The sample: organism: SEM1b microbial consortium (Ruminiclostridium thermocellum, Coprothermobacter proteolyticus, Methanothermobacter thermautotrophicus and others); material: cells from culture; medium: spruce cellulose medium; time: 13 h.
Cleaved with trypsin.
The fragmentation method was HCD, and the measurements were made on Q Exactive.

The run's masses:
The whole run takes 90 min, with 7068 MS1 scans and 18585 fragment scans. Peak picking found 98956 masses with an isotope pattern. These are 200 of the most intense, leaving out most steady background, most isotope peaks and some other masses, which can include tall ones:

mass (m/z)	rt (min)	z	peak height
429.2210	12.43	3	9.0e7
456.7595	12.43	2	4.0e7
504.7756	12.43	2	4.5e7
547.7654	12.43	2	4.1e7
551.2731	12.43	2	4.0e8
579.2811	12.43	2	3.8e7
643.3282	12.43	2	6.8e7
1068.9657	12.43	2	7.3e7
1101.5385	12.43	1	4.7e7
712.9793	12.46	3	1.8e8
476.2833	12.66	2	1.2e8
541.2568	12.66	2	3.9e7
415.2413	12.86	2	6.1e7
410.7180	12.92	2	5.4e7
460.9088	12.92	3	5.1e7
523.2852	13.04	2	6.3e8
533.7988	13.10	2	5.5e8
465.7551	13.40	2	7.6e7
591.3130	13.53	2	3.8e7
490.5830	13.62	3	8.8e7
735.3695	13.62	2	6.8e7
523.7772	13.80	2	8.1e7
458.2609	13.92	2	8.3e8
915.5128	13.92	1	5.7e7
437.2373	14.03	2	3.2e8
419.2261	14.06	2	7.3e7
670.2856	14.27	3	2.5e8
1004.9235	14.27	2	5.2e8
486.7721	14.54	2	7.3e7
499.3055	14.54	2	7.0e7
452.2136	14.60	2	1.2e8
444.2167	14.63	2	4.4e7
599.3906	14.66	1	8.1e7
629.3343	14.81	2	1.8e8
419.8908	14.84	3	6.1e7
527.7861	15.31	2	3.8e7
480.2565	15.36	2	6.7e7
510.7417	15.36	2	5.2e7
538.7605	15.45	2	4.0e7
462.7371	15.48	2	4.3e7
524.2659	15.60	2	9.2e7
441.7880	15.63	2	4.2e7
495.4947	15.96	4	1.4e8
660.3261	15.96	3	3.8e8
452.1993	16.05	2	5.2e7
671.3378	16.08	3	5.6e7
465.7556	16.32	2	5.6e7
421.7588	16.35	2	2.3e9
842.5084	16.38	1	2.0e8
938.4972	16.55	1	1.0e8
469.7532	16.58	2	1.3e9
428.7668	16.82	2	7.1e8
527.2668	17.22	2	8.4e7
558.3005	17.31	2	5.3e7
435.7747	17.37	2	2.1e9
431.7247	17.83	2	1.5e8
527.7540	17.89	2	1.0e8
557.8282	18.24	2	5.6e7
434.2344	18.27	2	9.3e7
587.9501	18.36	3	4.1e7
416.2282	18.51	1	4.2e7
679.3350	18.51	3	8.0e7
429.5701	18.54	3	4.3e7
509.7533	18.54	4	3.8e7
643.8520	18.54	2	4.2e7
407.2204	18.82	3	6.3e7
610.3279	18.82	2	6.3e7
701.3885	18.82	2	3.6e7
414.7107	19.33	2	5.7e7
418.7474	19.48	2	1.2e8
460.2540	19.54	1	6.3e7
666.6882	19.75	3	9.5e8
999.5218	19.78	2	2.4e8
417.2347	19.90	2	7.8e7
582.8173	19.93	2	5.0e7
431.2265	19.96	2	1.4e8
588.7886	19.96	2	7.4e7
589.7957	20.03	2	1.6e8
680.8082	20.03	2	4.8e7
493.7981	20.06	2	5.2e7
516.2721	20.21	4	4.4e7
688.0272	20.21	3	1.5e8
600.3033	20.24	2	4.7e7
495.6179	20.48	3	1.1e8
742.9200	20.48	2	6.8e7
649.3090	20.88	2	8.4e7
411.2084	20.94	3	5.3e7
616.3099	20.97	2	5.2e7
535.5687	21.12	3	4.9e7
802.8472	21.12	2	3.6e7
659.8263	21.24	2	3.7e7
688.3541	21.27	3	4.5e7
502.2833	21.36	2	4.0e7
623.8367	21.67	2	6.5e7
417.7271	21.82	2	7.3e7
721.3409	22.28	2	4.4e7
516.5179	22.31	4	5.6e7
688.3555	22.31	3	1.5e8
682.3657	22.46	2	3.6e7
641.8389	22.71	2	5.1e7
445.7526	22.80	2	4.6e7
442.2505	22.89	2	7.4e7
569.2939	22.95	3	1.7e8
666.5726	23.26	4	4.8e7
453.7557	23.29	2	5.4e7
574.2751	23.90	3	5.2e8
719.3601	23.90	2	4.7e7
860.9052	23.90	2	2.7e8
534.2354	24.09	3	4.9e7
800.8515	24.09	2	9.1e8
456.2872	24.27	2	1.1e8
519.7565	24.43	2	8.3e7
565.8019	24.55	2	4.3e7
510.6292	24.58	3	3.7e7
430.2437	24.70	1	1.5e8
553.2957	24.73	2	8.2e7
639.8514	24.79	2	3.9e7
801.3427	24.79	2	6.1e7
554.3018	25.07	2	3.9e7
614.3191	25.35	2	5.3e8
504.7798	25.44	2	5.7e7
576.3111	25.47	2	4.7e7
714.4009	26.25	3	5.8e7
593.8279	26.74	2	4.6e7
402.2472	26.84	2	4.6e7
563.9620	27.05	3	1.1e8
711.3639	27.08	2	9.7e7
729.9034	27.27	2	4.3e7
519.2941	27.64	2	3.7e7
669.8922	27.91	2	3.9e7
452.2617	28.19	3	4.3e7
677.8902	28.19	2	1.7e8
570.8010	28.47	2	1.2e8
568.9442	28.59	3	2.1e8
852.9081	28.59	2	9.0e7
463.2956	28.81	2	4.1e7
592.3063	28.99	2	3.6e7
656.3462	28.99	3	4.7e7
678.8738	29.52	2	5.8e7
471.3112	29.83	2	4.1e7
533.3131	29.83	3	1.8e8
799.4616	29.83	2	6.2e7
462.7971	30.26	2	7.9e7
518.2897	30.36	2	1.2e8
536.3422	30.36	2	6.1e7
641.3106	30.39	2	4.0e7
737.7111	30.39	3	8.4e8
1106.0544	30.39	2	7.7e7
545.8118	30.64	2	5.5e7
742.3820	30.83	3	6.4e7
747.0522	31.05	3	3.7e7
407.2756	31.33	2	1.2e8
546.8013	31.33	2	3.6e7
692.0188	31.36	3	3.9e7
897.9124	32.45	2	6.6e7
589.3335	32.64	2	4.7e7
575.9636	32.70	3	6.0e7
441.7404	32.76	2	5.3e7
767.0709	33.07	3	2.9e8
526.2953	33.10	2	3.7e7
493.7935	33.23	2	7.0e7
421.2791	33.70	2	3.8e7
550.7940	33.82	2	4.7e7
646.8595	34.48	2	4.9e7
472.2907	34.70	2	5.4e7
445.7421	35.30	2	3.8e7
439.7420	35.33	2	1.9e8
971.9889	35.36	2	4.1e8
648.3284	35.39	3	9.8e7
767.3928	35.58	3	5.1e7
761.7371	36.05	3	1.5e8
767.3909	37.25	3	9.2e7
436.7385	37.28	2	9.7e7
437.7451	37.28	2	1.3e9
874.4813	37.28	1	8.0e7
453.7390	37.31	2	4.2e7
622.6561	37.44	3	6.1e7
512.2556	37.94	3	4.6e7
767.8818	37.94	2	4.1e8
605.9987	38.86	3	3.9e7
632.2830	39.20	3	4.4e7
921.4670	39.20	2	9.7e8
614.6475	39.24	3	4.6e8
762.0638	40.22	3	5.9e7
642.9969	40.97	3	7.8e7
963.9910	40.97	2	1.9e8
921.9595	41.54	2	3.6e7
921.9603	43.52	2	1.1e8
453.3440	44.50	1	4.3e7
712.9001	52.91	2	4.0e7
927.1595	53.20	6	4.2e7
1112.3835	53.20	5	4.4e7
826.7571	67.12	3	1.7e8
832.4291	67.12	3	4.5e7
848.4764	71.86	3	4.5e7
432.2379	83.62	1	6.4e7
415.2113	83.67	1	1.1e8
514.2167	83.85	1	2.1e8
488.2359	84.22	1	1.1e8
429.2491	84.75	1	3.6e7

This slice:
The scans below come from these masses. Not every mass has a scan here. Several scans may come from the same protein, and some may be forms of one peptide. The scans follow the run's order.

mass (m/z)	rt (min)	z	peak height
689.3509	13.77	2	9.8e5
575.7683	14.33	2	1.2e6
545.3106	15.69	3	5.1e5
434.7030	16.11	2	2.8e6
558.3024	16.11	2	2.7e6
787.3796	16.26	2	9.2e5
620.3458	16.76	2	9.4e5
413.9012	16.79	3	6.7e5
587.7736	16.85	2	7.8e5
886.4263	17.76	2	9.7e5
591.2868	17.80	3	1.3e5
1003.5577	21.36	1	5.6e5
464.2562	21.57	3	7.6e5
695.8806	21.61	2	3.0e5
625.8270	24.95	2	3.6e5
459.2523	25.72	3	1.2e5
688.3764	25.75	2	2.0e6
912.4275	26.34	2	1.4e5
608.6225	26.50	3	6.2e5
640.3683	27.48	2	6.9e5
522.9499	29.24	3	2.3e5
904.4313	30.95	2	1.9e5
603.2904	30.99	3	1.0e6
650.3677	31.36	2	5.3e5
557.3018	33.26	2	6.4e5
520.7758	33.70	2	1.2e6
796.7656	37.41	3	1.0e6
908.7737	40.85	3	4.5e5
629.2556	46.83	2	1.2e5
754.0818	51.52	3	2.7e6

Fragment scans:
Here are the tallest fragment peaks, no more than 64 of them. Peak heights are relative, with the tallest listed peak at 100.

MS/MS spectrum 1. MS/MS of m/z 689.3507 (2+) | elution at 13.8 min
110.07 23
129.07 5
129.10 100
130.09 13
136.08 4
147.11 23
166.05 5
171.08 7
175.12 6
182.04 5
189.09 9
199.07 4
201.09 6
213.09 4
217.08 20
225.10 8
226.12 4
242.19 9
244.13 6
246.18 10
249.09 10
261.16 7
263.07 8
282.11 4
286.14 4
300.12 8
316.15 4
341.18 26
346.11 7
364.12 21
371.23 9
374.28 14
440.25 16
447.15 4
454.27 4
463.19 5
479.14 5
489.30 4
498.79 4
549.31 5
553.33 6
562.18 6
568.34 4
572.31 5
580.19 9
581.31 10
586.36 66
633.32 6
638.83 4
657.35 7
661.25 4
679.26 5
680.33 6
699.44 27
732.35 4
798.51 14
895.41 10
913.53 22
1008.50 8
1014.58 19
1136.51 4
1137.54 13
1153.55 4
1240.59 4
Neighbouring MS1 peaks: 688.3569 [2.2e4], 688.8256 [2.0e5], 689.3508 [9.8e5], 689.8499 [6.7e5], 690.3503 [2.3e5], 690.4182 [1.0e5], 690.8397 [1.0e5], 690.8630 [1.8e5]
Sequence: TDM(+15.99)TDVLPDKVK
Certainty: 0.99
Peak identities: 129.10 y1-H2O | 130.09 y1-NH3 | 147.11 y1 | 189.09 a2 | 199.07 b2-H2O | 213.09 internal PD | 217.08 b2 | 244.13 internal DK | 246.18 y2 | 249.09 internal M(+15.99)T | 263.07 internal DM(+15.99) | 300.12 b3-CH4SO | 316.15 internal TDV | 341.18 internal PDK | 346.11 b3-H2O | 364.12 b3 | 374.28 y3 | 440.25 internal PDKV | 447.15 b4-H2O | 454.27 internal LPDK | 463.19 internal M(+15.99)TDV | 479.14 internal DM(+15.99)TD | 489.30 y4 | 498.79 y9-H2O 2+ | 549.31 y10-CH4SO 2+ | 562.18 b5-H2O | 568.34 y5-H2O | 572.31 y10-H2O 2+ | 580.19 b5 | 581.31 y10 2+ | 586.36 y5 | 638.83 y11 2+ | 657.35 parent-CH4SO 2+ | 661.25 b6-H2O | 679.26 b6 | 699.44 y6 | 798.51 y7 | 913.53 y8 | 1014.58 y9

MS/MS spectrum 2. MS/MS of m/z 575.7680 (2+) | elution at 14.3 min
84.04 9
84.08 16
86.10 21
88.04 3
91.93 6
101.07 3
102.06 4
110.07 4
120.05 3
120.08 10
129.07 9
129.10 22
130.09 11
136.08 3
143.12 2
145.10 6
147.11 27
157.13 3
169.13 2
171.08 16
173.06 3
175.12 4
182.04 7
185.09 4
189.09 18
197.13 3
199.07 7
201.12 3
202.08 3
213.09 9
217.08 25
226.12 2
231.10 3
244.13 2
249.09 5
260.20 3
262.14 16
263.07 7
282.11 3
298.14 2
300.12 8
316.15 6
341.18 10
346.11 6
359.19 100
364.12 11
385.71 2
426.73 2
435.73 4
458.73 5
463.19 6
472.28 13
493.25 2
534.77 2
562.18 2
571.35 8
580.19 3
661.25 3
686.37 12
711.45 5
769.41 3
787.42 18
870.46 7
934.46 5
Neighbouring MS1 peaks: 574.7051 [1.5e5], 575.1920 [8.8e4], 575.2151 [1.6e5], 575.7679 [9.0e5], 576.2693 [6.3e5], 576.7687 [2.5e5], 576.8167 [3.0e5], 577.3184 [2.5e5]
Relative to scan 1, the neutral mass is about 227.17 Da lighter. Shared peaks include scan 1's b2, b3, b5 and y1. Shifted by that mass: scan 1's y4 to 262.14 (y2 here), y5 to 359.19 (y3 here), y6 to 472.28 (y4 here), y7 to 571.35 (y5 here), y8 to 686.37 (y6 here).
Sequence: TDM(+15.99)TDVLPDK
Certainty: 0.99
Peak identities: 84.08 imm K-NH3 | 86.10 imm L/I | 88.04 imm D | 129.10 y1-H2O | 130.09 y1-NH3 | 147.11 y1 | 185.09 internal PD-CO | 189.09 a2 | 199.07 b2-H2O | 213.09 internal PD | 217.08 b2 | 244.13 y2-H2O | 249.09 internal M(+15.99)T | 262.14 y2 | 263.07 internal DM(+15.99) | 298.14 internal TDV-H2O | 300.12 b3-CH4SO | 316.15 internal TDV | 341.18 y3-H2O | 346.11 b3-H2O | 359.19 y3 | 364.12 b3 | 458.73 y8-H2O 2+ | 463.19 internal M(+15.99)TDV | 472.28 y4 | 562.18 b5-H2O | 571.35 y5 | 580.19 b5 | 661.25 b6-H2O | 686.37 y6 | 769.41 y7-H2O | 787.42 y7 | 870.46 y8-CH4SO | 934.46 y8

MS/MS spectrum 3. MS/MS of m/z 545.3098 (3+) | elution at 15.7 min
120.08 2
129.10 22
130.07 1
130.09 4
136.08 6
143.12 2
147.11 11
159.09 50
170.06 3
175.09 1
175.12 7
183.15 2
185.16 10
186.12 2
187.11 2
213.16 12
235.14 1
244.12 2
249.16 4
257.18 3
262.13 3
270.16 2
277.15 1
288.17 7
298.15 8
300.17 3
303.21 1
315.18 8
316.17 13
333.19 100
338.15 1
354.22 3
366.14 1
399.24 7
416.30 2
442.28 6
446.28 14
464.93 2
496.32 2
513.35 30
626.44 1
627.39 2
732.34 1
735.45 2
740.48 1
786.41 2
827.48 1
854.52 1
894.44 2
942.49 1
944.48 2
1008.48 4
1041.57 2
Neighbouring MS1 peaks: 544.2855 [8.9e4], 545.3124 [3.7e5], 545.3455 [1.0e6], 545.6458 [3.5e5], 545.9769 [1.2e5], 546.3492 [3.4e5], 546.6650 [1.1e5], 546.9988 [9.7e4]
Sequence: VKEM(+15.99)YLNNIPLKR
Certainty: 0.99
Peak identities: 136.08 imm Y | 175.12 y1 | 244.12 b4-NH3 2+ | 257.18 y4 2+ | 303.21 y2 | 416.30 y3 | 496.32 y4-NH3 | 513.35 y4 | 626.44 y5 | 740.48 y6 | 854.52 y7 | 894.44 b7 | 944.48 b8-CH4SO | 1008.48 b8

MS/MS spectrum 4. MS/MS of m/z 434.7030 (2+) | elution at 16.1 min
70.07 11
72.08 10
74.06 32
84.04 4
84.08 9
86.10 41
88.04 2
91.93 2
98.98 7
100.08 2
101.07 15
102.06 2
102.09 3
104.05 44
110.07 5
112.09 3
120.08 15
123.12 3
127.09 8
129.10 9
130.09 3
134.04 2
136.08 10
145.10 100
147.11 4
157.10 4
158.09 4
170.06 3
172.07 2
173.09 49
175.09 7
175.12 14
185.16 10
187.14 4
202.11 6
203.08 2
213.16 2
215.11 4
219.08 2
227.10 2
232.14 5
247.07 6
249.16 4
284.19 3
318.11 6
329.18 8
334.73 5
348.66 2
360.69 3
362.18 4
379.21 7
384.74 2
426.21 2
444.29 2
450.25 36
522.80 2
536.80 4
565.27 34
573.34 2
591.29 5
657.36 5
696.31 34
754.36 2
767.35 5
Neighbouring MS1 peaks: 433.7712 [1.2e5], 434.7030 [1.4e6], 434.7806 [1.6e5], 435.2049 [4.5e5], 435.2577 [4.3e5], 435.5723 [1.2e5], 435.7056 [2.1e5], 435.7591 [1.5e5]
Sequence: TAMDAFGR
Certainty: 0.99
Peak identities: 74.06 a1 | 88.04 imm D | 104.05 imm M | 112.09 imm R-NH3 | 120.08 imm F | 145.10 a2 | 158.09 y1-NH3 | 173.09 b2 | 175.09 internal AM-CO | 175.12 y1 | 203.08 internal AM | 215.11 y2-NH3 | 219.08 internal MD-CO | 232.14 y2 | 247.07 internal MD | 318.11 internal AMD | 348.66 y6 2+ | 362.18 y3-NH3 | 379.21 y3 | 450.25 y4 | 565.27 y5 | 696.31 y6 | 767.35 y7

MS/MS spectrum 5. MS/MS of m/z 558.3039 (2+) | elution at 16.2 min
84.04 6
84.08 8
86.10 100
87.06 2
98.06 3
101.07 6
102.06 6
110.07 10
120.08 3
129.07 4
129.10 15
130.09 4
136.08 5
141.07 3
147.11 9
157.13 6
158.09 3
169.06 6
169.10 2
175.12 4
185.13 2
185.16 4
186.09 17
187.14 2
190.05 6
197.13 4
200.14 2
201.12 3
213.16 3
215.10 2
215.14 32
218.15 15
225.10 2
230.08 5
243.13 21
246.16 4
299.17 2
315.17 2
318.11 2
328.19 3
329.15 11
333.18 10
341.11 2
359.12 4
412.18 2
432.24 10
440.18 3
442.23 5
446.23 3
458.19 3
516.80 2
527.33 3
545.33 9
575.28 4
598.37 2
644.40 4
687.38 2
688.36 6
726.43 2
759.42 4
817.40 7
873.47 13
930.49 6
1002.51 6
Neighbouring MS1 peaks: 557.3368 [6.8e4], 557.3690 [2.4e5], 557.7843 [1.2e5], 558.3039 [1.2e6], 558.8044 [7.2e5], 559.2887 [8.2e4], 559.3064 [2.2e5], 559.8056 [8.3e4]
Sequence: IENDVIVDAK
Certainty: 0.99
Peak identities: 84.04 imm E-H2O | 84.08 imm K-NH3 | 86.10 imm L/I | 87.06 imm N | 102.06 imm E | 129.10 y1-H2O | 130.09 y1-NH3 | 147.11 y1 | 185.16 internal VI-CO | 200.14 y2-H2O | 201.12 y2-NH3 | 213.16 internal VI | 215.10 internal DV | 215.14 a2 | 218.15 y2 | 230.08 internal ND | 243.13 b2 | 315.17 y3-H2O | 328.19 internal DVI | 329.15 internal NDV | 333.18 y3 | 341.11 internal END-H2O | 359.12 internal END | 432.24 y4 | 442.23 internal NDVI | 458.19 internal ENDV | 545.33 y5 | 644.40 y6 | 759.42 y7 | 873.47 y8 | 1002.51 y9

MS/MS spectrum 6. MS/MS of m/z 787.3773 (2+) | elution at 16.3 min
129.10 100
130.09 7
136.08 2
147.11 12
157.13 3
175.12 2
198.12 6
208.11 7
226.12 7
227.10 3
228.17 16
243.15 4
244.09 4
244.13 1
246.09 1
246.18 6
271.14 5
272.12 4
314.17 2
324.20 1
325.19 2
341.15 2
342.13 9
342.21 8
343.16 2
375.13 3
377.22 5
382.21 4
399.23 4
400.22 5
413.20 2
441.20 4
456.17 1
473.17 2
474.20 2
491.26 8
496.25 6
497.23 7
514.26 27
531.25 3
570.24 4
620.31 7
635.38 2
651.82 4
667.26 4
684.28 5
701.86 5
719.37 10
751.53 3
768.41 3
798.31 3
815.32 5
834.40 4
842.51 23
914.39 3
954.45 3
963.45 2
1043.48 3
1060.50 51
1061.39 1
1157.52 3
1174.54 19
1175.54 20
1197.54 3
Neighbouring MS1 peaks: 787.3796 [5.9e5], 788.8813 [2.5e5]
Sequence: GDVKNPEDVENMVK
Certainty: 0.90
Peak identities: 129.10 y1-H2O | 130.09 y1-NH3 | 147.11 y1 | 227.10 internal PE | 228.17 y2-H2O | 243.15 internal KN | 244.09 internal EN | 244.13 a3 | 246.09 internal NM | 246.18 y2 | 272.12 b3 | 341.15 internal NPE | 342.13 internal PED | 342.21 internal VKN | 343.16 internal VEN | 375.13 internal ENM | 377.22 y3 | 382.21 b4-H2O | 400.22 b4 | 441.20 internal PEDV | 456.17 internal NPED | 474.20 internal VENM | 491.26 y4 | 496.25 b5-H2O | 497.23 b5-NH3 | 514.26 b5 | 570.24 internal PEDVE | 620.31 y5 | 651.82 y11 2+ | 684.28 internal PEDVEN | 719.37 y6 | 834.40 y7 | 954.45 b9 | 963.45 y8 | 1043.48 y9-NH3 | 1060.50 y9 | 1157.52 y10-NH3 | 1174.54 y10 | 1175.54 y10 13C | 1197.54 b11

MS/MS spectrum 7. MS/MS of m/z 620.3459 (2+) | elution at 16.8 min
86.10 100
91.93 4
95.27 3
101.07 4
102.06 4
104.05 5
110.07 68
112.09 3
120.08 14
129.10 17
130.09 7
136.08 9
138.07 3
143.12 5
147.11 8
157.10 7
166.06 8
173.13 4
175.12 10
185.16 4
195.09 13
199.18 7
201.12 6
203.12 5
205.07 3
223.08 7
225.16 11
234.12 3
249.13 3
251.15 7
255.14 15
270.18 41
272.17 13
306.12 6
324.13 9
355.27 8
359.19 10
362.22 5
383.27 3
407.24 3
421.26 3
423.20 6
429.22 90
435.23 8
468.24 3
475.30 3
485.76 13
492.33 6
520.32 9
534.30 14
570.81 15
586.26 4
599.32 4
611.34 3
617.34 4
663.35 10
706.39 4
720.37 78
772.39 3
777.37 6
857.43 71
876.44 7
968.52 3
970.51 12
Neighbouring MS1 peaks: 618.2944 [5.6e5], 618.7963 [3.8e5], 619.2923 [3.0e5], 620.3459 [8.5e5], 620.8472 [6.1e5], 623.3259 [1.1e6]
Sequence: VGLIHGEVYPR
Certainty: 0.99
Peak identities: 86.10 imm L/I | 102.06 imm E | 110.07 imm H | 112.09 imm R-NH3 | 129.10 a2 | 136.08 imm Y | 157.10 b2 | 175.12 y1 | 195.09 internal HG | 251.15 internal IH | 255.14 y2-NH3 | 270.18 b3 | 272.17 y2 | 306.12 internal HGE-H2O | 324.13 internal HGE | 355.27 a4 | 383.27 b4 | 421.26 internal GLIH | 423.20 internal HGEV | 429.22 y7 2+ | 435.23 y3 | 485.76 y8 2+ | 492.33 a5 | 520.32 b5 | 534.30 y4 | 570.81 y10 2+ | 611.34 parent-H2O 2+ | 663.35 y5 | 706.39 b7 | 720.37 y6 | 857.43 y7 | 968.52 b9 | 970.51 y8

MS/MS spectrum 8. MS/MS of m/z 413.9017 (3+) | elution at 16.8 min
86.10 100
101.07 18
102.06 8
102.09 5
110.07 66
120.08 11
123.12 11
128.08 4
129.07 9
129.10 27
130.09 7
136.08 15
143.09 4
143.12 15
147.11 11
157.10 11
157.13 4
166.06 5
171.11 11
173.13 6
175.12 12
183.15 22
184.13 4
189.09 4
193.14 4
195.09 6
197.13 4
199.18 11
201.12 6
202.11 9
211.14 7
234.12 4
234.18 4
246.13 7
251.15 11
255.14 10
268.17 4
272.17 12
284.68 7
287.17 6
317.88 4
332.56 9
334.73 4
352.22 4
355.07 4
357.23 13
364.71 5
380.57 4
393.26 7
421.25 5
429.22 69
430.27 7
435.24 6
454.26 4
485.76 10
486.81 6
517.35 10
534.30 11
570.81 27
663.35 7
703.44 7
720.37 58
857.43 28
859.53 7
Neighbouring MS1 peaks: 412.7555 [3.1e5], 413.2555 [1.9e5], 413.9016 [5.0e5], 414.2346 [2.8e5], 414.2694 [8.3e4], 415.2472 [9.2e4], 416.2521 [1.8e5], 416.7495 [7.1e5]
The same neutral mass as scan 7, at another charge and at about the same time. The peaks in common include scan 7's y3, y4, y5, y6, y7, y7 2+, y8 2+ and y10 2+.
Sequence: VGLIHGEVYPR
Certainty: 0.99
Peak identities: 86.10 imm L/I | 102.06 imm E | 110.07 imm H | 129.10 a2 | 136.08 imm Y | 143.12 internal GL-CO | 157.10 b2 | 171.11 internal GL | 175.12 y1 | 195.09 internal HG | 251.15 internal IH | 255.14 y2-NH3 | 272.17 y2 | 421.25 internal GLIH | 429.22 y7 2+ | 435.24 y3 | 485.76 y8 2+ | 534.30 y4 | 570.81 y10 2+ | 663.35 y5 | 720.37 y6 | 857.43 y7

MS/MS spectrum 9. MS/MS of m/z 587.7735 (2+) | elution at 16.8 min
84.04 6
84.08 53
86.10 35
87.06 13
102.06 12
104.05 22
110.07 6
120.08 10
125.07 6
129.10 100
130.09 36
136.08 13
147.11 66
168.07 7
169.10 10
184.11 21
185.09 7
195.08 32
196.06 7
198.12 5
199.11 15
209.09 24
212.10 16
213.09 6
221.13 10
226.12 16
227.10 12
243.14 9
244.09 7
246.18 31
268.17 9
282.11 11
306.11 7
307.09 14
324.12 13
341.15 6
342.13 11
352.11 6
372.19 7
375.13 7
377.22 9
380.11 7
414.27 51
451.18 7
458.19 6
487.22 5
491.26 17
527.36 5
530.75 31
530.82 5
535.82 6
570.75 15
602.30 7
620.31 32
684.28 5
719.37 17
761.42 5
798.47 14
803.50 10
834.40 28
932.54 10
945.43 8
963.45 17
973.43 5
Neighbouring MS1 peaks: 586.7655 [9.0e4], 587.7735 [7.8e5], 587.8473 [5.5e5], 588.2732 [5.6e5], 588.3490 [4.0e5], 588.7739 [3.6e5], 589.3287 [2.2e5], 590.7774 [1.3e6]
Against scan 6, this peptide measures about 399.21 Da lighter. Shared peaks include scan 6's y1, y2, y3, y4, y5, y6, y7 and y8.
Sequence: NPEDVENMVK
Certainty: 0.99
Peak identities: 84.04 imm E-H2O | 84.08 imm K-NH3 | 87.06 a1 | 102.06 imm E | 104.05 imm M | 129.10 y1-H2O | 130.09 y1-NH3 | 147.11 y1 | 184.11 a2 | 195.08 b2-NH3 | 199.11 internal PE-CO | 209.09 internal PE-H2O | 212.10 b2 | 227.10 internal PE | 244.09 internal EN | 246.18 y2 | 324.12 b3-NH3 | 341.15 b3 | 342.13 internal PED | 375.13 internal ENM | 377.22 y3 | 458.19 internal DVEN | 491.26 y4 | 530.75 y9 2+ | 602.30 y5-H2O | 620.31 y5 | 684.28 b6 | 719.37 y6 | 834.40 y7 | 945.43 y8-H2O | 963.45 y8

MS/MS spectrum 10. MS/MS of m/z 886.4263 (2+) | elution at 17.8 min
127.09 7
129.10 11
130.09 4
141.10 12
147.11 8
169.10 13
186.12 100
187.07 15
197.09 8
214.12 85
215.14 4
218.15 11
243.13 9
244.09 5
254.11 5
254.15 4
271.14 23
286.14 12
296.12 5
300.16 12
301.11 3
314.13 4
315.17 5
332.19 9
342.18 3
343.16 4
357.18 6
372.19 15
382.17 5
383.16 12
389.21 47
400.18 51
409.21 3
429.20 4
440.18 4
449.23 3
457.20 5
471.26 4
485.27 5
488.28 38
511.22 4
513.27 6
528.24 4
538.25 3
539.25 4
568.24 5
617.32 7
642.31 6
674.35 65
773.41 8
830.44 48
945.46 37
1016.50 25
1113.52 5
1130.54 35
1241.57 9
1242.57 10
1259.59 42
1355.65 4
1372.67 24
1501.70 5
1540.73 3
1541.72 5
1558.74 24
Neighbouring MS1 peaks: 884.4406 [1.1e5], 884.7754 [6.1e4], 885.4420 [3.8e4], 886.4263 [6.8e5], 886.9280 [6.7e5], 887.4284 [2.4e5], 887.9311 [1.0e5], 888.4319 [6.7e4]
Sequence: NVGEIENADGVGEVGNAK
Certainty: 0.99
Peak identities: 129.10 y1-H2O | 130.09 y1-NH3 | 147.11 y1 | 186.12 a2 | 187.07 internal GE | 197.09 b2-NH3 | 214.12 b2 | 215.14 internal EI-CO | 218.15 y2 | 243.13 internal EI | 244.09 internal EN | 254.11 b3-NH3 | 271.14 b3 | 286.14 internal VGE | 300.16 internal GEI | 301.11 internal NAD | 315.17 y3-NH3 | 332.19 y3 | 342.18 internal VGNA | 343.16 internal ADGV | 357.18 internal IEN | 372.19 y4-NH3 | 382.17 b4-H2O | 383.16 b4-NH3 | 389.21 y4 | 400.18 b4 | 429.20 internal GEIE | 471.26 y5-NH3 | 485.27 a5 | 488.28 y5 | 513.27 b5 | 617.32 y6 | 642.31 b6 | 674.35 y7 | 773.41 y8 | 830.44 y9 | 945.46 y10 | 1016.50 y11 | 1113.52 y12-NH3 | 1130.54 y12 | 1241.57 y13-H2O | 1242.57 y13-NH3 | 1259.59 y13 | 1355.65 y14-NH3 | 1372.67 y14 | 1501.70 y15 | 1540.73 y16-H2O | 1541.72 y16-NH3 | 1558.74 y16

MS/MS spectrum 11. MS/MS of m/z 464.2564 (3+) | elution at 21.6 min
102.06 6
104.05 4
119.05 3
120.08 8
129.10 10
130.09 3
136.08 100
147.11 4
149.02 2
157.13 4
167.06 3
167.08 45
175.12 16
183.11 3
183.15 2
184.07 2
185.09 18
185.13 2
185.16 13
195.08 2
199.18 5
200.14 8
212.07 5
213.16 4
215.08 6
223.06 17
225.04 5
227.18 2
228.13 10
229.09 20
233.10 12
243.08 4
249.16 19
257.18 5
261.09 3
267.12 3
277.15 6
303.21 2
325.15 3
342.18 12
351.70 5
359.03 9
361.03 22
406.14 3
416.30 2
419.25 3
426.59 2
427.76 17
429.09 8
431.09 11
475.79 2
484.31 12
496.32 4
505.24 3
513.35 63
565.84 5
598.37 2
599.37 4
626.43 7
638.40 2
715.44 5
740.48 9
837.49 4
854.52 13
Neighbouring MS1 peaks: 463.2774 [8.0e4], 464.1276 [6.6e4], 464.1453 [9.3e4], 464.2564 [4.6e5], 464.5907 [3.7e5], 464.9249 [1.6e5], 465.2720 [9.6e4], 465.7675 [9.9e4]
Against scan 3, this peptide measures about 243.16 Da lighter. Shared peaks include that scan's y1, y2, y3, y4, y4 2+, y5, y6 and y7.
Sequence: EMYLNNIPLKR
Certainty: 0.99
Peak identities: 102.06 a1 | 104.05 imm M | 136.08 imm Y | 175.12 y1 | 200.14 y3-NH3 2+ | 228.13 internal LN | 229.09 internal NN | 233.10 a2 | 243.08 b2-H2O | 249.16 internal YL-CO | 257.18 y4 2+ | 261.09 b2 | 277.15 internal YL | 303.21 y2 | 342.18 internal LNN | 406.14 b3-H2O | 416.30 y3 | 419.25 y7-NH3 2+ | 427.76 y7 2+ | 475.79 y8-NH3 2+ | 484.31 y8 2+ | 496.32 y4-NH3 | 505.24 internal YLNN | 513.35 y4 | 565.84 y9 2+ | 626.43 y5 | 740.48 y6 | 837.49 y7-NH3 | 854.52 y7

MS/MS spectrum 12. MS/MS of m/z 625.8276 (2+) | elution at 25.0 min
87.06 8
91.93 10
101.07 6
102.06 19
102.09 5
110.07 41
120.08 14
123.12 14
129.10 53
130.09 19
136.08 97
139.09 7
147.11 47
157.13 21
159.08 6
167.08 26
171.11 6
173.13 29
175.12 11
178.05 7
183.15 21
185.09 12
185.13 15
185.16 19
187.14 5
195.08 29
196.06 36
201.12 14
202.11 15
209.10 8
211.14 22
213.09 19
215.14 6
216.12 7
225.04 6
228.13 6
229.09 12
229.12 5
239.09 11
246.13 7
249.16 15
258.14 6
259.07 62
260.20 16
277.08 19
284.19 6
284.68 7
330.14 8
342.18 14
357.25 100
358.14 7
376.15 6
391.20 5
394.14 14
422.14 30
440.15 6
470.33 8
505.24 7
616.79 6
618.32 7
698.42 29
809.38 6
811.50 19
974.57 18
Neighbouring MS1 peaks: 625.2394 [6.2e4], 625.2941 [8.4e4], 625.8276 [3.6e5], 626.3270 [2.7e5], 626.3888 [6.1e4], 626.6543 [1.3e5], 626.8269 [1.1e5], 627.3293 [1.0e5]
Sequence: EM(+15.99)YLNNIPLK
Certainty: 0.99
Peak identities: 87.06 imm N | 102.06 a1 | 129.10 y1-H2O | 130.09 y1-NH3 | 136.08 imm Y | 147.11 y1 | 183.15 internal IP-CO | 211.14 internal IP | 213.09 b2-CH4SO | 228.13 internal LN | 229.09 internal NN | 259.07 b2-H2O | 260.20 y2 | 277.08 b2 | 342.18 internal LNN | 357.25 y3 | 376.15 b3-CH4SO | 391.20 internal YLN | 422.14 b3-H2O | 440.15 b3 | 470.33 y4 | 505.24 internal YLNN | 698.42 y6 | 811.50 y7 | 974.57 y8

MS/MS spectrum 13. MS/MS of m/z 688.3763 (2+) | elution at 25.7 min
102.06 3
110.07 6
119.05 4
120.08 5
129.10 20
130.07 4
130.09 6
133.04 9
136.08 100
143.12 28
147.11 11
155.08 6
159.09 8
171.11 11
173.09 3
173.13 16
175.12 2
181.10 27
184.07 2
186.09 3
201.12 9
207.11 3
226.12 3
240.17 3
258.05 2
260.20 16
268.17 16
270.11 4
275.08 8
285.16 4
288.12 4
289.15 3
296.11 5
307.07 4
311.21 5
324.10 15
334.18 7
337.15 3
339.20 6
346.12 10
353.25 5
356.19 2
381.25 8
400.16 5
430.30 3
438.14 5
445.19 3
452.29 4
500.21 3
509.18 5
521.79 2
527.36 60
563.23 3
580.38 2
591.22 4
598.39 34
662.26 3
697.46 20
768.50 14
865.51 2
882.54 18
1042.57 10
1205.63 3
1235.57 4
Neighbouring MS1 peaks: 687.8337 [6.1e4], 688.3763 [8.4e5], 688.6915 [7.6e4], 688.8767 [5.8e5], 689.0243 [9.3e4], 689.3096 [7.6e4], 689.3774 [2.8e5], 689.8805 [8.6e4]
Sequence: GIYC(+57.02)NAVAPGIIK
Certainty: 0.99
Peak identities: 129.10 y1-H2O | 130.09 y1-NH3 | 133.04 imm C(cam) | 136.08 imm Y | 143.12 a2 | 147.11 y1 | 155.08 internal PG | 171.11 b2 | 186.09 internal NA | 226.12 internal APG | 260.20 y2 | 268.17 internal VAP | 275.08 internal C(+57.02)N | 285.16 internal NAV | 296.11 internal YC(+57.02)-CO | 324.10 internal YC(+57.02) | 334.18 b3 | 339.20 internal AVAP | 346.12 internal C(+57.02)NA | 356.19 internal NAVA | 381.25 internal PGII | 430.30 y4 | 438.14 internal YC(+57.02)N | 445.19 internal C(+57.02)NAV | 509.18 internal YC(+57.02)NA | 521.79 y10 2+ | 527.36 y5 | 591.22 b5-NH3 | 598.39 y6 | 662.26 b6-NH3 | 697.46 y7 | 768.50 y8 | 865.51 y9-NH3 | 882.54 y9 | 1042.57 y10 | 1205.63 y11

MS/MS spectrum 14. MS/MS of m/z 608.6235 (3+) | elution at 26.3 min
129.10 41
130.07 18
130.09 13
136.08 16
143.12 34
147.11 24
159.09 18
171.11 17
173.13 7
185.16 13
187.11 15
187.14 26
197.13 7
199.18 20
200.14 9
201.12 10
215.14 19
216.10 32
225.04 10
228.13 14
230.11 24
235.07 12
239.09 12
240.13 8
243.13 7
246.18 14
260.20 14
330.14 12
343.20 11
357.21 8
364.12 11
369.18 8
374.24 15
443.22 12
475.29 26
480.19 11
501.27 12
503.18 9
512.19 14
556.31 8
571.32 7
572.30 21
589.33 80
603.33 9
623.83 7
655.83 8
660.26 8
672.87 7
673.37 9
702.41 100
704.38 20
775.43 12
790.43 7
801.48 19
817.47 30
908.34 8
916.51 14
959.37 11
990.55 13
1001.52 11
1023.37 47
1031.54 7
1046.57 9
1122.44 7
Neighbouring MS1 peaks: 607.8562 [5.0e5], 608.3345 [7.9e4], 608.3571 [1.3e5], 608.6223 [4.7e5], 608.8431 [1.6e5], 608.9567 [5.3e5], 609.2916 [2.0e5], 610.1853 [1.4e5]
Sequence: M(+15.99)SEKDWDDVLNTNLK
Certainty: 0.99
Peak identities: 129.10 y1-H2O | 130.09 y1-NH3 | 147.11 y1 | 159.09 imm W | 200.14 internal LN-CO | 216.10 internal NT | 228.13 internal LN | 235.07 b2 | 260.20 y2 | 330.14 internal NTN | 343.20 y6-NH3 2+ | 357.21 y3-NH3 | 364.12 b3 | 374.24 y3 | 443.22 internal LNTN | 475.29 y4 | 503.18 b8-H2O 2+ | 512.19 b8 2+ | 571.32 y5-H2O | 572.30 y5-NH3 | 589.33 y5 | 702.41 y6 | 801.48 y7 | 908.34 b7 | 916.51 y8 | 959.37 b8-CH4SO | 1023.37 b8 | 1031.54 y9 | 1122.44 b9

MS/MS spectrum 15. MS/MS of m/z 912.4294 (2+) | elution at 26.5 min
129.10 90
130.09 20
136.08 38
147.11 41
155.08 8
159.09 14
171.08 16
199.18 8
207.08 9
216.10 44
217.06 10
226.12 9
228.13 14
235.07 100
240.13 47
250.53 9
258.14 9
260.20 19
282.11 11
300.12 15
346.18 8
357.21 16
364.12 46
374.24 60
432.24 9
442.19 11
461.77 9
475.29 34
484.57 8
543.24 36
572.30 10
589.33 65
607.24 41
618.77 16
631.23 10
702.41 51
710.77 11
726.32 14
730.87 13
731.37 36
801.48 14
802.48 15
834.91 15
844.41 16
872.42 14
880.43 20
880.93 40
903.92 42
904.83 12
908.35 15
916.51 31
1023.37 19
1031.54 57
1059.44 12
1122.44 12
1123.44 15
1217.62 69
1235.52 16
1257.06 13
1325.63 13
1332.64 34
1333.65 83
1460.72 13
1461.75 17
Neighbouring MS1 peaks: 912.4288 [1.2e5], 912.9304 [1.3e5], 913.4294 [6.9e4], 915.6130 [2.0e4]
The same neutral mass as scan 14, in a different charge state and at about the same time. The peaks in common include scan 14's y2, y3, y4, y5, y6, y7, y8 and y9.
Sequence: M(+15.99)SEKDWDDVLNTNLK
Certainty: 0.99
Peak identities: 129.10 y1-H2O | 130.09 y1-NH3 | 147.11 y1 | 159.09 imm W | 171.08 b2-CH4SO | 207.08 a2 | 216.10 internal NT | 217.06 b2-H2O | 228.13 internal LN | 235.07 b2 | 240.13 internal EK-H2O | 258.14 internal EK | 260.20 y2 | 300.12 b3-CH4SO | 357.21 y3-NH3 | 364.12 b3 | 374.24 y3 | 475.29 y4 | 543.24 b5-CH4SO | 572.30 y5-NH3 | 589.33 y5 | 607.24 b5 | 702.41 y6 | 730.87 y12 2+ | 801.48 y7 | 880.43 parent-CH4SO 2+ | 880.93 parent-CH4SO 2+ 13C | 903.92 parent-NH3 2+ | 908.35 b7 | 916.51 y8 | 1023.37 b8 | 1031.54 y9 | 1122.44 b9 | 1123.44 b9 13C | 1217.62 y10 | 1235.52 b10 | 1332.64 y11

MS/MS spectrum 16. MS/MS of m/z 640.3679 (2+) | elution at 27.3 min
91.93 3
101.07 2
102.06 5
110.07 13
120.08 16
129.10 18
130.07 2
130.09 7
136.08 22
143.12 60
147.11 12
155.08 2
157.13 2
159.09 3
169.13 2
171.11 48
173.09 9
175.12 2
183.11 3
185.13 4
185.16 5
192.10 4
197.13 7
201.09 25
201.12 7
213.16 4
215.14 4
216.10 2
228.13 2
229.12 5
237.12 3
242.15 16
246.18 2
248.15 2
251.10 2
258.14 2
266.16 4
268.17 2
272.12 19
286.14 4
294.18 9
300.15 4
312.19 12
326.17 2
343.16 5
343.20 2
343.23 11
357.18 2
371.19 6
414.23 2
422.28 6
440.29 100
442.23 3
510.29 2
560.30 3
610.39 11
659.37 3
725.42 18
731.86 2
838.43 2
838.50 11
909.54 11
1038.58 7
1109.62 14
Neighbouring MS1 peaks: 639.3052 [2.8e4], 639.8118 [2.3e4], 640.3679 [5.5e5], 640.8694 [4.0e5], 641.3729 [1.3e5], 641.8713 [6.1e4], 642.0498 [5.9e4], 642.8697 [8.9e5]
Sequence: AVAEALDGLPPVK
Certainty: 0.99
Peak identities: 102.06 imm E | 129.10 y1-H2O | 130.09 y1-NH3 | 143.12 a2 | 147.11 y1 | 157.13 internal AL-CO | 169.13 internal PV-CO | 171.11 b2 | 173.09 internal AE-CO | 185.13 internal AL | 197.13 internal PV | 201.09 internal AE | 201.12 internal LD-CO | 229.12 internal LD | 242.15 b3 | 246.18 y2 | 268.17 internal GLP | 272.12 internal AEA | 286.14 internal LDG | 294.18 internal PPV | 300.15 internal VAE | 343.20 a4 | 343.23 y3 | 357.18 internal ALDG | 371.19 b4 | 414.23 a5 | 422.28 y4-H2O | 440.29 y4 | 442.23 b5 | 610.39 y6 | 725.42 y7 | 838.50 y8 | 909.54 y9 | 1038.58 y10 | 1109.62 y11

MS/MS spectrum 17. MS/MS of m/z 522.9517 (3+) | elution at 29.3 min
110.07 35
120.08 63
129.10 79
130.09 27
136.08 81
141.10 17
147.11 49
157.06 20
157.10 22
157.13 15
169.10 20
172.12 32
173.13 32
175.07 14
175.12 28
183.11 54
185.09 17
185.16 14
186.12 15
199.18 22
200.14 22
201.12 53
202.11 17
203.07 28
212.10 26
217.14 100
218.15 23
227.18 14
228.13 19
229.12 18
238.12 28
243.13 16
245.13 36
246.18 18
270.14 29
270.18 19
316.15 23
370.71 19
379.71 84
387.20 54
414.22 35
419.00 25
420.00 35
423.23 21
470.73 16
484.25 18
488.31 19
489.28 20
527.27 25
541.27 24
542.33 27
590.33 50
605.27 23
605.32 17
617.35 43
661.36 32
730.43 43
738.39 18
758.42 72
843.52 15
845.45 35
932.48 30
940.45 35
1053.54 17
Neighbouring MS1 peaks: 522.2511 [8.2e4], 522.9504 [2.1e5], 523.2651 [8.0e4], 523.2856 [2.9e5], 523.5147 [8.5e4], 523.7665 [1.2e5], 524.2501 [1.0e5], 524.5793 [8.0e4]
Sequence: MLIGVISDTHIPDR
Certainty: 0.99
Peak identities: 110.07 imm H | 175.12 y1 | 217.14 a2 | 245.13 b2 | 387.20 y3 | 470.73 y8 2+ | 527.27 y9 2+ | 605.32 y11 2+ | 738.39 y6 | 940.45 y8 | 1053.54 y9

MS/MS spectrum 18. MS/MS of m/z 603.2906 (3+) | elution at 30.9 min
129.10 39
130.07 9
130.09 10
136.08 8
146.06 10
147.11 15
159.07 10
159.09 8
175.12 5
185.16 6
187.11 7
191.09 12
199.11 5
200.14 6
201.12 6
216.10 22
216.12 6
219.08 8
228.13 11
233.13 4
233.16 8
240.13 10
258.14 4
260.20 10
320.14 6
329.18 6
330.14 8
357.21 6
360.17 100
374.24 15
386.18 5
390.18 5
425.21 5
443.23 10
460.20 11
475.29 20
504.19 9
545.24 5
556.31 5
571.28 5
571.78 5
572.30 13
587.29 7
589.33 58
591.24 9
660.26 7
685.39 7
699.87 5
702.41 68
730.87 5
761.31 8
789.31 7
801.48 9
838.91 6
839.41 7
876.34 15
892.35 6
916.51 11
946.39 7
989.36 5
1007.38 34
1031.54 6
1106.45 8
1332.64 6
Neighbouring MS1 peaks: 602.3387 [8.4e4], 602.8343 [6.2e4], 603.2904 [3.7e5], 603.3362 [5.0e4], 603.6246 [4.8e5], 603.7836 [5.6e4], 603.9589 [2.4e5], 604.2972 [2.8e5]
Against scan 15, this peptide measures about 15.99 Da lighter. The peaks in common include scan 15's y4, y5, y6, y7, y8, y9, y11 and y12 2+. Moved by the same mass: scan 15's b2 to 219.08, b5 to 591.24, b7 to 892.35, b8 to 1007.38, b9 to 1106.45.
Sequence: MSEKDWDDVLNTNLK
Certainty: 0.99
Peak identities: 129.10 y1-H2O | 130.09 y1-NH3 | 147.11 y1 | 159.09 imm W | 191.09 a2 | 200.14 internal LN-CO | 216.10 internal NT | 219.08 b2 | 228.13 internal LN | 240.13 internal EK-H2O | 258.14 internal EK | 260.20 y2 | 329.18 internal LNT | 330.14 internal NTN | 357.21 y3-NH3 | 374.24 y3 | 443.23 internal LNTN | 460.20 internal SEKD | 475.29 y4 | 504.19 b8 2+ | 545.24 internal KDWD | 572.30 y5-NH3 | 589.33 y5 | 591.24 b5 | 685.39 y6-NH3 | 702.41 y6 | 730.87 y12 2+ | 801.48 y7 | 838.91 y14 2+ | 839.41 y14 2+ 13C | 892.35 b7 | 916.51 y8 | 989.36 b8-H2O | 1007.38 b8 | 1031.54 y9 | 1106.45 b9 | 1332.64 y11

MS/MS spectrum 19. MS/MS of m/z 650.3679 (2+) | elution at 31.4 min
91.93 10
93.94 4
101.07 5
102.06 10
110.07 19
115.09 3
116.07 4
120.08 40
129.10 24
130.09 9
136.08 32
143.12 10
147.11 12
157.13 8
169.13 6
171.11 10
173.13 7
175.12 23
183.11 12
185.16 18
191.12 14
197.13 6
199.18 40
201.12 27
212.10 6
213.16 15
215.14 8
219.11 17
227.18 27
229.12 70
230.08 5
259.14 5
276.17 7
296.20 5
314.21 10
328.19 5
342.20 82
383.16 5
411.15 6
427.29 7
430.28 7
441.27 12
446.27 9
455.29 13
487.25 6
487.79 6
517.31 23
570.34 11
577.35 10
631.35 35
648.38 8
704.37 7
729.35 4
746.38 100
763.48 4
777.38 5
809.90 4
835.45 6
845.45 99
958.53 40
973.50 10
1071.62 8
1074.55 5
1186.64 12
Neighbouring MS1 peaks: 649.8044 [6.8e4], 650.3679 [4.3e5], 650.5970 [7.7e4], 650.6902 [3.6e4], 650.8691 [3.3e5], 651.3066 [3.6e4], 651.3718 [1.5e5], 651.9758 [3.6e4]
Sequence: IDILVN(+0.98)NAGITR
Certainty: 0.98
Peak identities: 143.12 internal GI-CO | 171.11 internal GI | 175.12 y1 | 185.16 internal LV-CO | 197.13 internal IT-H2O | 199.18 internal IL-CO | 201.12 a2 | 213.16 internal LV | 215.14 internal IT | 227.18 internal IL | 229.12 b2 | 230.08 internal N(+0.98)N | 259.14 y2-NH3 | 276.17 y2 | 314.21 a3 | 328.19 internal LVN(+0.98) | 342.20 b3 | 427.29 a4 | 441.27 internal DILV | 446.27 y4 | 455.29 b4 | 517.31 y5 | 631.35 y6 | 729.35 y7-NH3 | 746.38 y7 | 845.45 y8 | 958.53 y9 | 1071.62 y10 | 1186.64 y11

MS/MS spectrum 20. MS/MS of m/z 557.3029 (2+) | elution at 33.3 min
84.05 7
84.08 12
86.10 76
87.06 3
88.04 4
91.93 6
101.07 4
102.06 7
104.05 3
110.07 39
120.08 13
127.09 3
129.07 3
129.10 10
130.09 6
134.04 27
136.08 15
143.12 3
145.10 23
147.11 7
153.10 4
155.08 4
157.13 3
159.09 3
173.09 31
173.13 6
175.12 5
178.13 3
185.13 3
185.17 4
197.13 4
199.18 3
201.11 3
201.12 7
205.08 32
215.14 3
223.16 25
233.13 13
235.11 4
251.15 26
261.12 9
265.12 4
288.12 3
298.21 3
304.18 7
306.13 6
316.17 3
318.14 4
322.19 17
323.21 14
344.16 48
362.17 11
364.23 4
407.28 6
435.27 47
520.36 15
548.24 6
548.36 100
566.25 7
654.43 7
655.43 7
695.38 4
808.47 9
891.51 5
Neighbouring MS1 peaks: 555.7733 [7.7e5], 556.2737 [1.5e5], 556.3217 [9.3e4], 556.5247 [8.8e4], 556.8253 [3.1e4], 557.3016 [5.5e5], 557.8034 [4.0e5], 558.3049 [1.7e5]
Sequence: HIALLPYTAD
Certainty: 0.99
Peak identities: 86.10 imm L/I | 88.04 imm D | 110.07 imm H | 134.04 y1 | 136.08 imm Y | 145.10 internal TA-CO | 155.08 internal TA-H2O | 157.13 internal IA-CO | 173.09 internal TA | 185.13 internal IA | 205.08 y2 | 223.16 a2 | 233.13 internal PY-CO | 251.15 b2 | 261.12 internal PY | 265.12 internal YT | 288.12 y3-H2O | 298.21 internal IAL | 304.18 b3-H2O | 306.13 y3 | 322.19 b3 | 323.21 b6 2+ | 344.16 internal PYT-H2O | 362.17 internal PYT | 407.28 a4 | 435.27 b4 | 520.36 a5 | 548.24 y5-H2O | 548.36 b5 | 566.25 y5 | 808.47 b7 | 891.51 b8-H2O

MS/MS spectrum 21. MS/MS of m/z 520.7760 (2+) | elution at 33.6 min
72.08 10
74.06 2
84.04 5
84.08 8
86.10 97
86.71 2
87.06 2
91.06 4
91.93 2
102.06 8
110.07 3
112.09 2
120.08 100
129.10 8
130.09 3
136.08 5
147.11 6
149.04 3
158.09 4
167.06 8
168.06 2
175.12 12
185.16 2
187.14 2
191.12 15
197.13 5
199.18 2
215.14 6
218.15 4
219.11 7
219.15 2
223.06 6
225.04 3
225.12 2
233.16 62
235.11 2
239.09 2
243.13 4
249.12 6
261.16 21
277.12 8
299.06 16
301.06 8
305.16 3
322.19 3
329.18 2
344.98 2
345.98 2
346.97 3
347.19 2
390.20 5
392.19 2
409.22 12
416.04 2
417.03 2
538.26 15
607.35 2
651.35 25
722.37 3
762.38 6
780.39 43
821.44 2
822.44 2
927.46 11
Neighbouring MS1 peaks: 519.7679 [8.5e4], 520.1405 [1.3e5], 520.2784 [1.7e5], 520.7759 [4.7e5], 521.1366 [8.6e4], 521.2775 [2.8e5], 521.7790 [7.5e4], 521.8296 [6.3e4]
Sequence: LFEIESFR
Certainty: 0.99
Peak identities: 84.04 imm E-H2O | 86.10 imm L/I | 102.06 imm E | 112.09 imm R-NH3 | 120.08 imm F | 158.09 y1-NH3 | 175.12 y1 | 215.14 internal EI-CO | 225.12 internal EI-H2O | 233.16 a2 | 235.11 internal SF | 243.13 internal EI | 249.12 internal FE-CO | 261.16 b2 | 277.12 internal FE | 305.16 y2-NH3 | 322.19 y2 | 390.20 b3 | 392.19 y3-NH3 | 409.22 y3 | 538.26 y4 | 651.35 y5 | 762.38 y6-H2O | 780.39 y6 | 927.46 y7

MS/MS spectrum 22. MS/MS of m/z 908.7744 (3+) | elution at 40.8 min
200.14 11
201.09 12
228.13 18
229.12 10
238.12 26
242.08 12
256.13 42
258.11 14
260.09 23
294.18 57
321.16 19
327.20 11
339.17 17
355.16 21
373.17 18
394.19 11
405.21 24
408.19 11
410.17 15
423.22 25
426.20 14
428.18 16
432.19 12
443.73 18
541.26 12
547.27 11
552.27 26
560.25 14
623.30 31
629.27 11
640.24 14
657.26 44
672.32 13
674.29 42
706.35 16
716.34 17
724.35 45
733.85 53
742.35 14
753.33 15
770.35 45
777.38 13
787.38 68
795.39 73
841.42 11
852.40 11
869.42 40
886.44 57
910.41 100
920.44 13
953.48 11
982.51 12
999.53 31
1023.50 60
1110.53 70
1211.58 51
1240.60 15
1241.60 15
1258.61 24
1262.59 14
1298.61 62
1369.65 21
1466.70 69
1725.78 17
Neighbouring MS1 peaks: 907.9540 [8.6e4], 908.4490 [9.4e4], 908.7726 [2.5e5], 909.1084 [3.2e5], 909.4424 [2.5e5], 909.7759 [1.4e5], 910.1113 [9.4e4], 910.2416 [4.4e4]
Sequence: LGNM(+15.99)GANIVLN(+0.98)GSPASTSLDATAEEFK
Certainty: 0.90
Peak identities: 200.14 internal NI-CO | 201.09 internal AE | 228.13 internal NI | 229.12 internal LN(+0.98) | 238.12 internal SPA-H2O | 242.08 internal N(+0.98)GS-H2O | 256.13 internal SPA | 260.09 internal N(+0.98)GS | 294.18 y2 | 327.20 internal NIV | 373.17 internal LN(+0.98)GS | 405.21 y3-H2O | 423.22 y3 | 432.19 b4 | 552.27 y4 | 560.25 b6 | 623.30 y5 | 657.26 b7-NH3 | 674.29 b7 | 724.35 y6 | 733.85 y14 2+ | 770.35 b8-NH3 | 777.38 y15 2+ | 787.38 b8 | 795.39 y7 | 869.42 b9-NH3 | 886.44 b9 | 910.41 y8 | 982.51 b10-NH3 | 999.53 b10 | 1023.50 y9 | 1110.53 y10 | 1211.58 y11 | 1240.60 b13-H2O | 1241.60 b13-H2O 13C | 1258.61 b13 | 1298.61 y12 | 1369.65 y13 | 1466.70 y14 | 1725.78 y17

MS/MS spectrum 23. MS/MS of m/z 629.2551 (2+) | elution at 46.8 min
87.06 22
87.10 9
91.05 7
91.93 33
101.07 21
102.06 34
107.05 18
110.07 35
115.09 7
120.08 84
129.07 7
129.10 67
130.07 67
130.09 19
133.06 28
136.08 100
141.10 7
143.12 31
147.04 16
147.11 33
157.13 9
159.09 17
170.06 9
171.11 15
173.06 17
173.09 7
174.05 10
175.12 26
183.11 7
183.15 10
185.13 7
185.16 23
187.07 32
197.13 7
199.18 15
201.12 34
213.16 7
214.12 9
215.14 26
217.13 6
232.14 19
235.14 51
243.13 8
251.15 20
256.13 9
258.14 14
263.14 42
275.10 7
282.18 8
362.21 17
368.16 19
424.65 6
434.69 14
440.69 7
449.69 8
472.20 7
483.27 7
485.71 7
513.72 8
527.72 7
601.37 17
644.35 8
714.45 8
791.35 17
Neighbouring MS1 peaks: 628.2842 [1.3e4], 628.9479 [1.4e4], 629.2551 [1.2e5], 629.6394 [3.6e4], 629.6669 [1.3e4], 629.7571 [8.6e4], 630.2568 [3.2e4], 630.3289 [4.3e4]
Sequence: none found

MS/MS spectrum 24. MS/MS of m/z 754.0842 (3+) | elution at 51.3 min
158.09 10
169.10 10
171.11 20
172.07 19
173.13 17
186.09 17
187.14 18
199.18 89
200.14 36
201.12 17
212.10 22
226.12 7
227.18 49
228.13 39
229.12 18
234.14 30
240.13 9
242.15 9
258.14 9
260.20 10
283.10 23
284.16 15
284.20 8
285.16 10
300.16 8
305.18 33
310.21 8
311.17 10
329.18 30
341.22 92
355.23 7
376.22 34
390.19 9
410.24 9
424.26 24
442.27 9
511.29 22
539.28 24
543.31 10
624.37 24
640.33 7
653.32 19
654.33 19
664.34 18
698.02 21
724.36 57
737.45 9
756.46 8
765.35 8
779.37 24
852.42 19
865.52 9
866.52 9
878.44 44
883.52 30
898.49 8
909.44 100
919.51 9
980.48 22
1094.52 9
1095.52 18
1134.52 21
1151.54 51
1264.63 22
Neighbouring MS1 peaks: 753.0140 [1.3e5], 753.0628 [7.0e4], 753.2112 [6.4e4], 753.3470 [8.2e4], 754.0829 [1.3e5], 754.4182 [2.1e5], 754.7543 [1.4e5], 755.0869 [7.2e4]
Sequence: IINITSIAGIIGNAGQANYAASK
Certainty: 0.99
Peak identities: 158.09 internal NA-CO | 171.11 internal GI | 172.07 internal GN | 173.13 internal SI-CO | 186.09 internal NA | 199.18 a2 | 200.14 internal IN-CO | 201.12 internal SI | 227.18 b2 | 228.13 internal IN | 234.14 y2 | 242.15 internal IAG | 284.20 internal GII | 285.16 internal IGN | 305.18 y3 | 311.17 internal NIT-H2O | 329.18 internal NIT | 341.22 b3 | 355.23 internal IAGI | 376.22 y4 | 442.27 internal INIT | 539.28 y5 | 624.37 b6-H2O | 653.32 y6 | 724.36 y7 | 737.45 b7-H2O | 852.42 y8 | 865.52 b9-H2O | 866.52 b9-H2O 13C | 883.52 b9 | 909.44 y9 | 980.48 y10 | 1094.52 y11 | 1134.52 y12-NH3 | 1151.54 y12 | 1264.63 y13

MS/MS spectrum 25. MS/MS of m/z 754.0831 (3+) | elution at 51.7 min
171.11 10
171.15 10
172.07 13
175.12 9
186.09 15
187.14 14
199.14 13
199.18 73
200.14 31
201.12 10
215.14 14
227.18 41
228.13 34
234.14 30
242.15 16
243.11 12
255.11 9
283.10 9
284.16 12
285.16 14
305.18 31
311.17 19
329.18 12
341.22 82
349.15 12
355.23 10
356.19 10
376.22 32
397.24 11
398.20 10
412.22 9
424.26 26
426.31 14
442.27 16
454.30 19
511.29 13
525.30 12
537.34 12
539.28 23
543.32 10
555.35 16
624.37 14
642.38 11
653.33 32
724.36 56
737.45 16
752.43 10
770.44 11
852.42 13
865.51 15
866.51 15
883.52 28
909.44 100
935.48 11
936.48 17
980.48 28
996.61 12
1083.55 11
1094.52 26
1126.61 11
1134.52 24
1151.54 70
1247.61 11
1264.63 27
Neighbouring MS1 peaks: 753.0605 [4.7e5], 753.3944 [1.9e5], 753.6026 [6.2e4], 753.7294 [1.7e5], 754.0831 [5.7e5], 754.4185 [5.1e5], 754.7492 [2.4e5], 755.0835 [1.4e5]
The same precursor as scan 24 and at about the same time. Shared peaks include scan 24's y6, y7, y8, y9, y10, y11, y12 and y13.
Sequence: IINITSIAGIIGNAGQANYAASK
Certainty: 0.99
Peak identities: 171.11 internal GI | 172.07 internal GN | 186.09 internal NA | 187.14 internal IT-CO | 199.18 a2 | 200.14 internal IN-CO | 201.12 internal SI | 215.14 internal IT | 227.18 b2 | 228.13 internal IN | 234.14 y2 | 242.15 internal IAG | 243.11 internal GNA | 285.16 internal IGN | 305.18 y3 | 311.17 internal NIT-H2O | 329.18 internal NIT | 341.22 b3 | 349.15 internal ANY | 355.23 internal IAGI | 356.19 internal IGNA | 376.22 y4 | 426.31 a4 | 442.27 internal INIT | 454.30 b4 | 537.34 b5-H2O | 539.28 y5 | 555.35 b5 | 624.37 b6-H2O | 642.38 b6 | 653.33 y6 | 724.36 y7 | 737.45 b7-H2O | 852.42 y8 | 865.51 b9-H2O | 866.51 b9-NH3 | 883.52 b9 | 909.44 y9 | 980.48 y10 | 996.61 b10 | 1094.52 y11 | 1134.52 y12-NH3 | 1151.54 y12 | 1247.61 y13-NH3 | 1264.63 y13

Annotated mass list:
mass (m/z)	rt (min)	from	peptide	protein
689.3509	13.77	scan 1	TDM(+15.99)TDVLPDKVK	3-oxoacyl-[acyl-carrier-protein] reductase (A3DDY9)
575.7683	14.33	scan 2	TDM(+15.99)TDVLPDK	3-oxoacyl-[acyl-carrier-protein] reductase (A3DDY9)
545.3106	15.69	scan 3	VKEM(+15.99)YLNNIPLKR	3-oxoacyl-[acyl-carrier-protein] reductase (A3DDY9)
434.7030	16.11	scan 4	TAMDAFGR	3-oxoacyl-[acyl-carrier-protein] reductase (A3DDY9)
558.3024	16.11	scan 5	IENDVIVDAK	FeS cluster assembly scaffold protein NifU (A3DDC7)
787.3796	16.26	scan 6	GDVKNPEDVENMVK	3-oxoacyl-[acyl-carrier-protein] reductase (A3DDY9)
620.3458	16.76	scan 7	VGLIHGEVYPR	MTH_1774
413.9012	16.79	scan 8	VGLIHGEVYPR	MTH_1774
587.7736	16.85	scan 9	NPEDVENMVK	3-oxoacyl-[acyl-carrier-protein] reductase (A3DDY9)
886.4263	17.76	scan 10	NVGEIENADGVGEVGNAK	FeS cluster assembly scaffold protein NifU (A3DDC7)
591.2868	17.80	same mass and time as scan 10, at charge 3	NVGEIENADGVGEVGNAK	FeS cluster assembly scaffold protein NifU (A3DDC7)
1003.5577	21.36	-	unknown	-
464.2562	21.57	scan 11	EMYLNNIPLKR	3-oxoacyl-[acyl-carrier-protein] reductase (A3DDY9)
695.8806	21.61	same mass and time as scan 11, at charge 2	EMYLNNIPLKR	3-oxoacyl-[acyl-carrier-protein] reductase (A3DDY9)
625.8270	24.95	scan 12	EM(+15.99)YLNNIPLK	3-oxoacyl-[acyl-carrier-protein] reductase (A3DDY9)
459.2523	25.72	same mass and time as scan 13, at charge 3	GIYC(+57.02)NAVAPGIIK	3-oxoacyl-[acyl-carrier-protein] reductase (A3DDY9)
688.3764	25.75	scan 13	GIYC(+57.02)NAVAPGIIK	3-oxoacyl-[acyl-carrier-protein] reductase (A3DDY9)
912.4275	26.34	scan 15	M(+15.99)SEKDWDDVLNTNLK	3-oxoacyl-[acyl-carrier-protein] reductase (A3DDY9)
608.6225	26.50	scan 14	M(+15.99)SEKDWDDVLNTNLK	3-oxoacyl-[acyl-carrier-protein] reductase (A3DDY9)
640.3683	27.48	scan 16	AVAEALDGLPPVK	FeS cluster assembly scaffold protein NifU (A3DDC7)
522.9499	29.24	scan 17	MLIGVISDTHIPDR	MTH_1774
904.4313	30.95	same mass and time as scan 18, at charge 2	MSEKDWDDVLNTNLK	3-oxoacyl-[acyl-carrier-protein] reductase (A3DDY9)
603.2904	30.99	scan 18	MSEKDWDDVLNTNLK	3-oxoacyl-[acyl-carrier-protein] reductase (A3DDY9)
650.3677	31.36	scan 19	IDILVN(+0.98)NAGITR	3-oxoacyl-[acyl-carrier-protein] reductase (A3DDY9)
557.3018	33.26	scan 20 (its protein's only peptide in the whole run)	HIALLPYTAD	rpsR (rests on one peptide)
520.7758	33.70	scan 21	LFEIESFR	MTH_1774
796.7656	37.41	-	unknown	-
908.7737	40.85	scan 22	LGNM(+15.99)GANIVLN(+0.98)GSPASTSLDATAEEFK	3-oxoacyl-[acyl-carrier-protein] reductase (A3DDY9)
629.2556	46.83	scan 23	unknown	-
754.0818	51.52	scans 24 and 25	IINITSIAGIIGNAGQANYAASK	3-oxoacyl-[acyl-carrier-protein] reductase (A3DDY9)

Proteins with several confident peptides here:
- Scans 1, 2, 3, 4, 6, 9, 11, 12, 13, 14, 15, 18, 19, 22, 24 and 25: 13 peptides of 3-oxoacyl-[acyl-carrier-protein] reductase (Cthe_0934, A3DDY9, Acetivibrio thermocellus). These scans cover residues 25-51, 62-95, 102-116, 137-159 and 177-212 of its 247 residues.
- Scans 5, 10 and 16: 3 peptides of FeS cluster assembly scaffold protein NifU (Cthe_0721, A3DDC7, Acetivibrio thermocellus). These scans cover residues 16-33, 44-53 and 88-100 of its 149 residues.
- Scans 7, 8, 17 and 21: 3 peptides of Probable metallophosphoesterase MTH_1774 (MTH_1774, O27802, Methanothermobacter thermautotrophicus). These scans cover residues 1-14 and 73-91 of its 172 residues.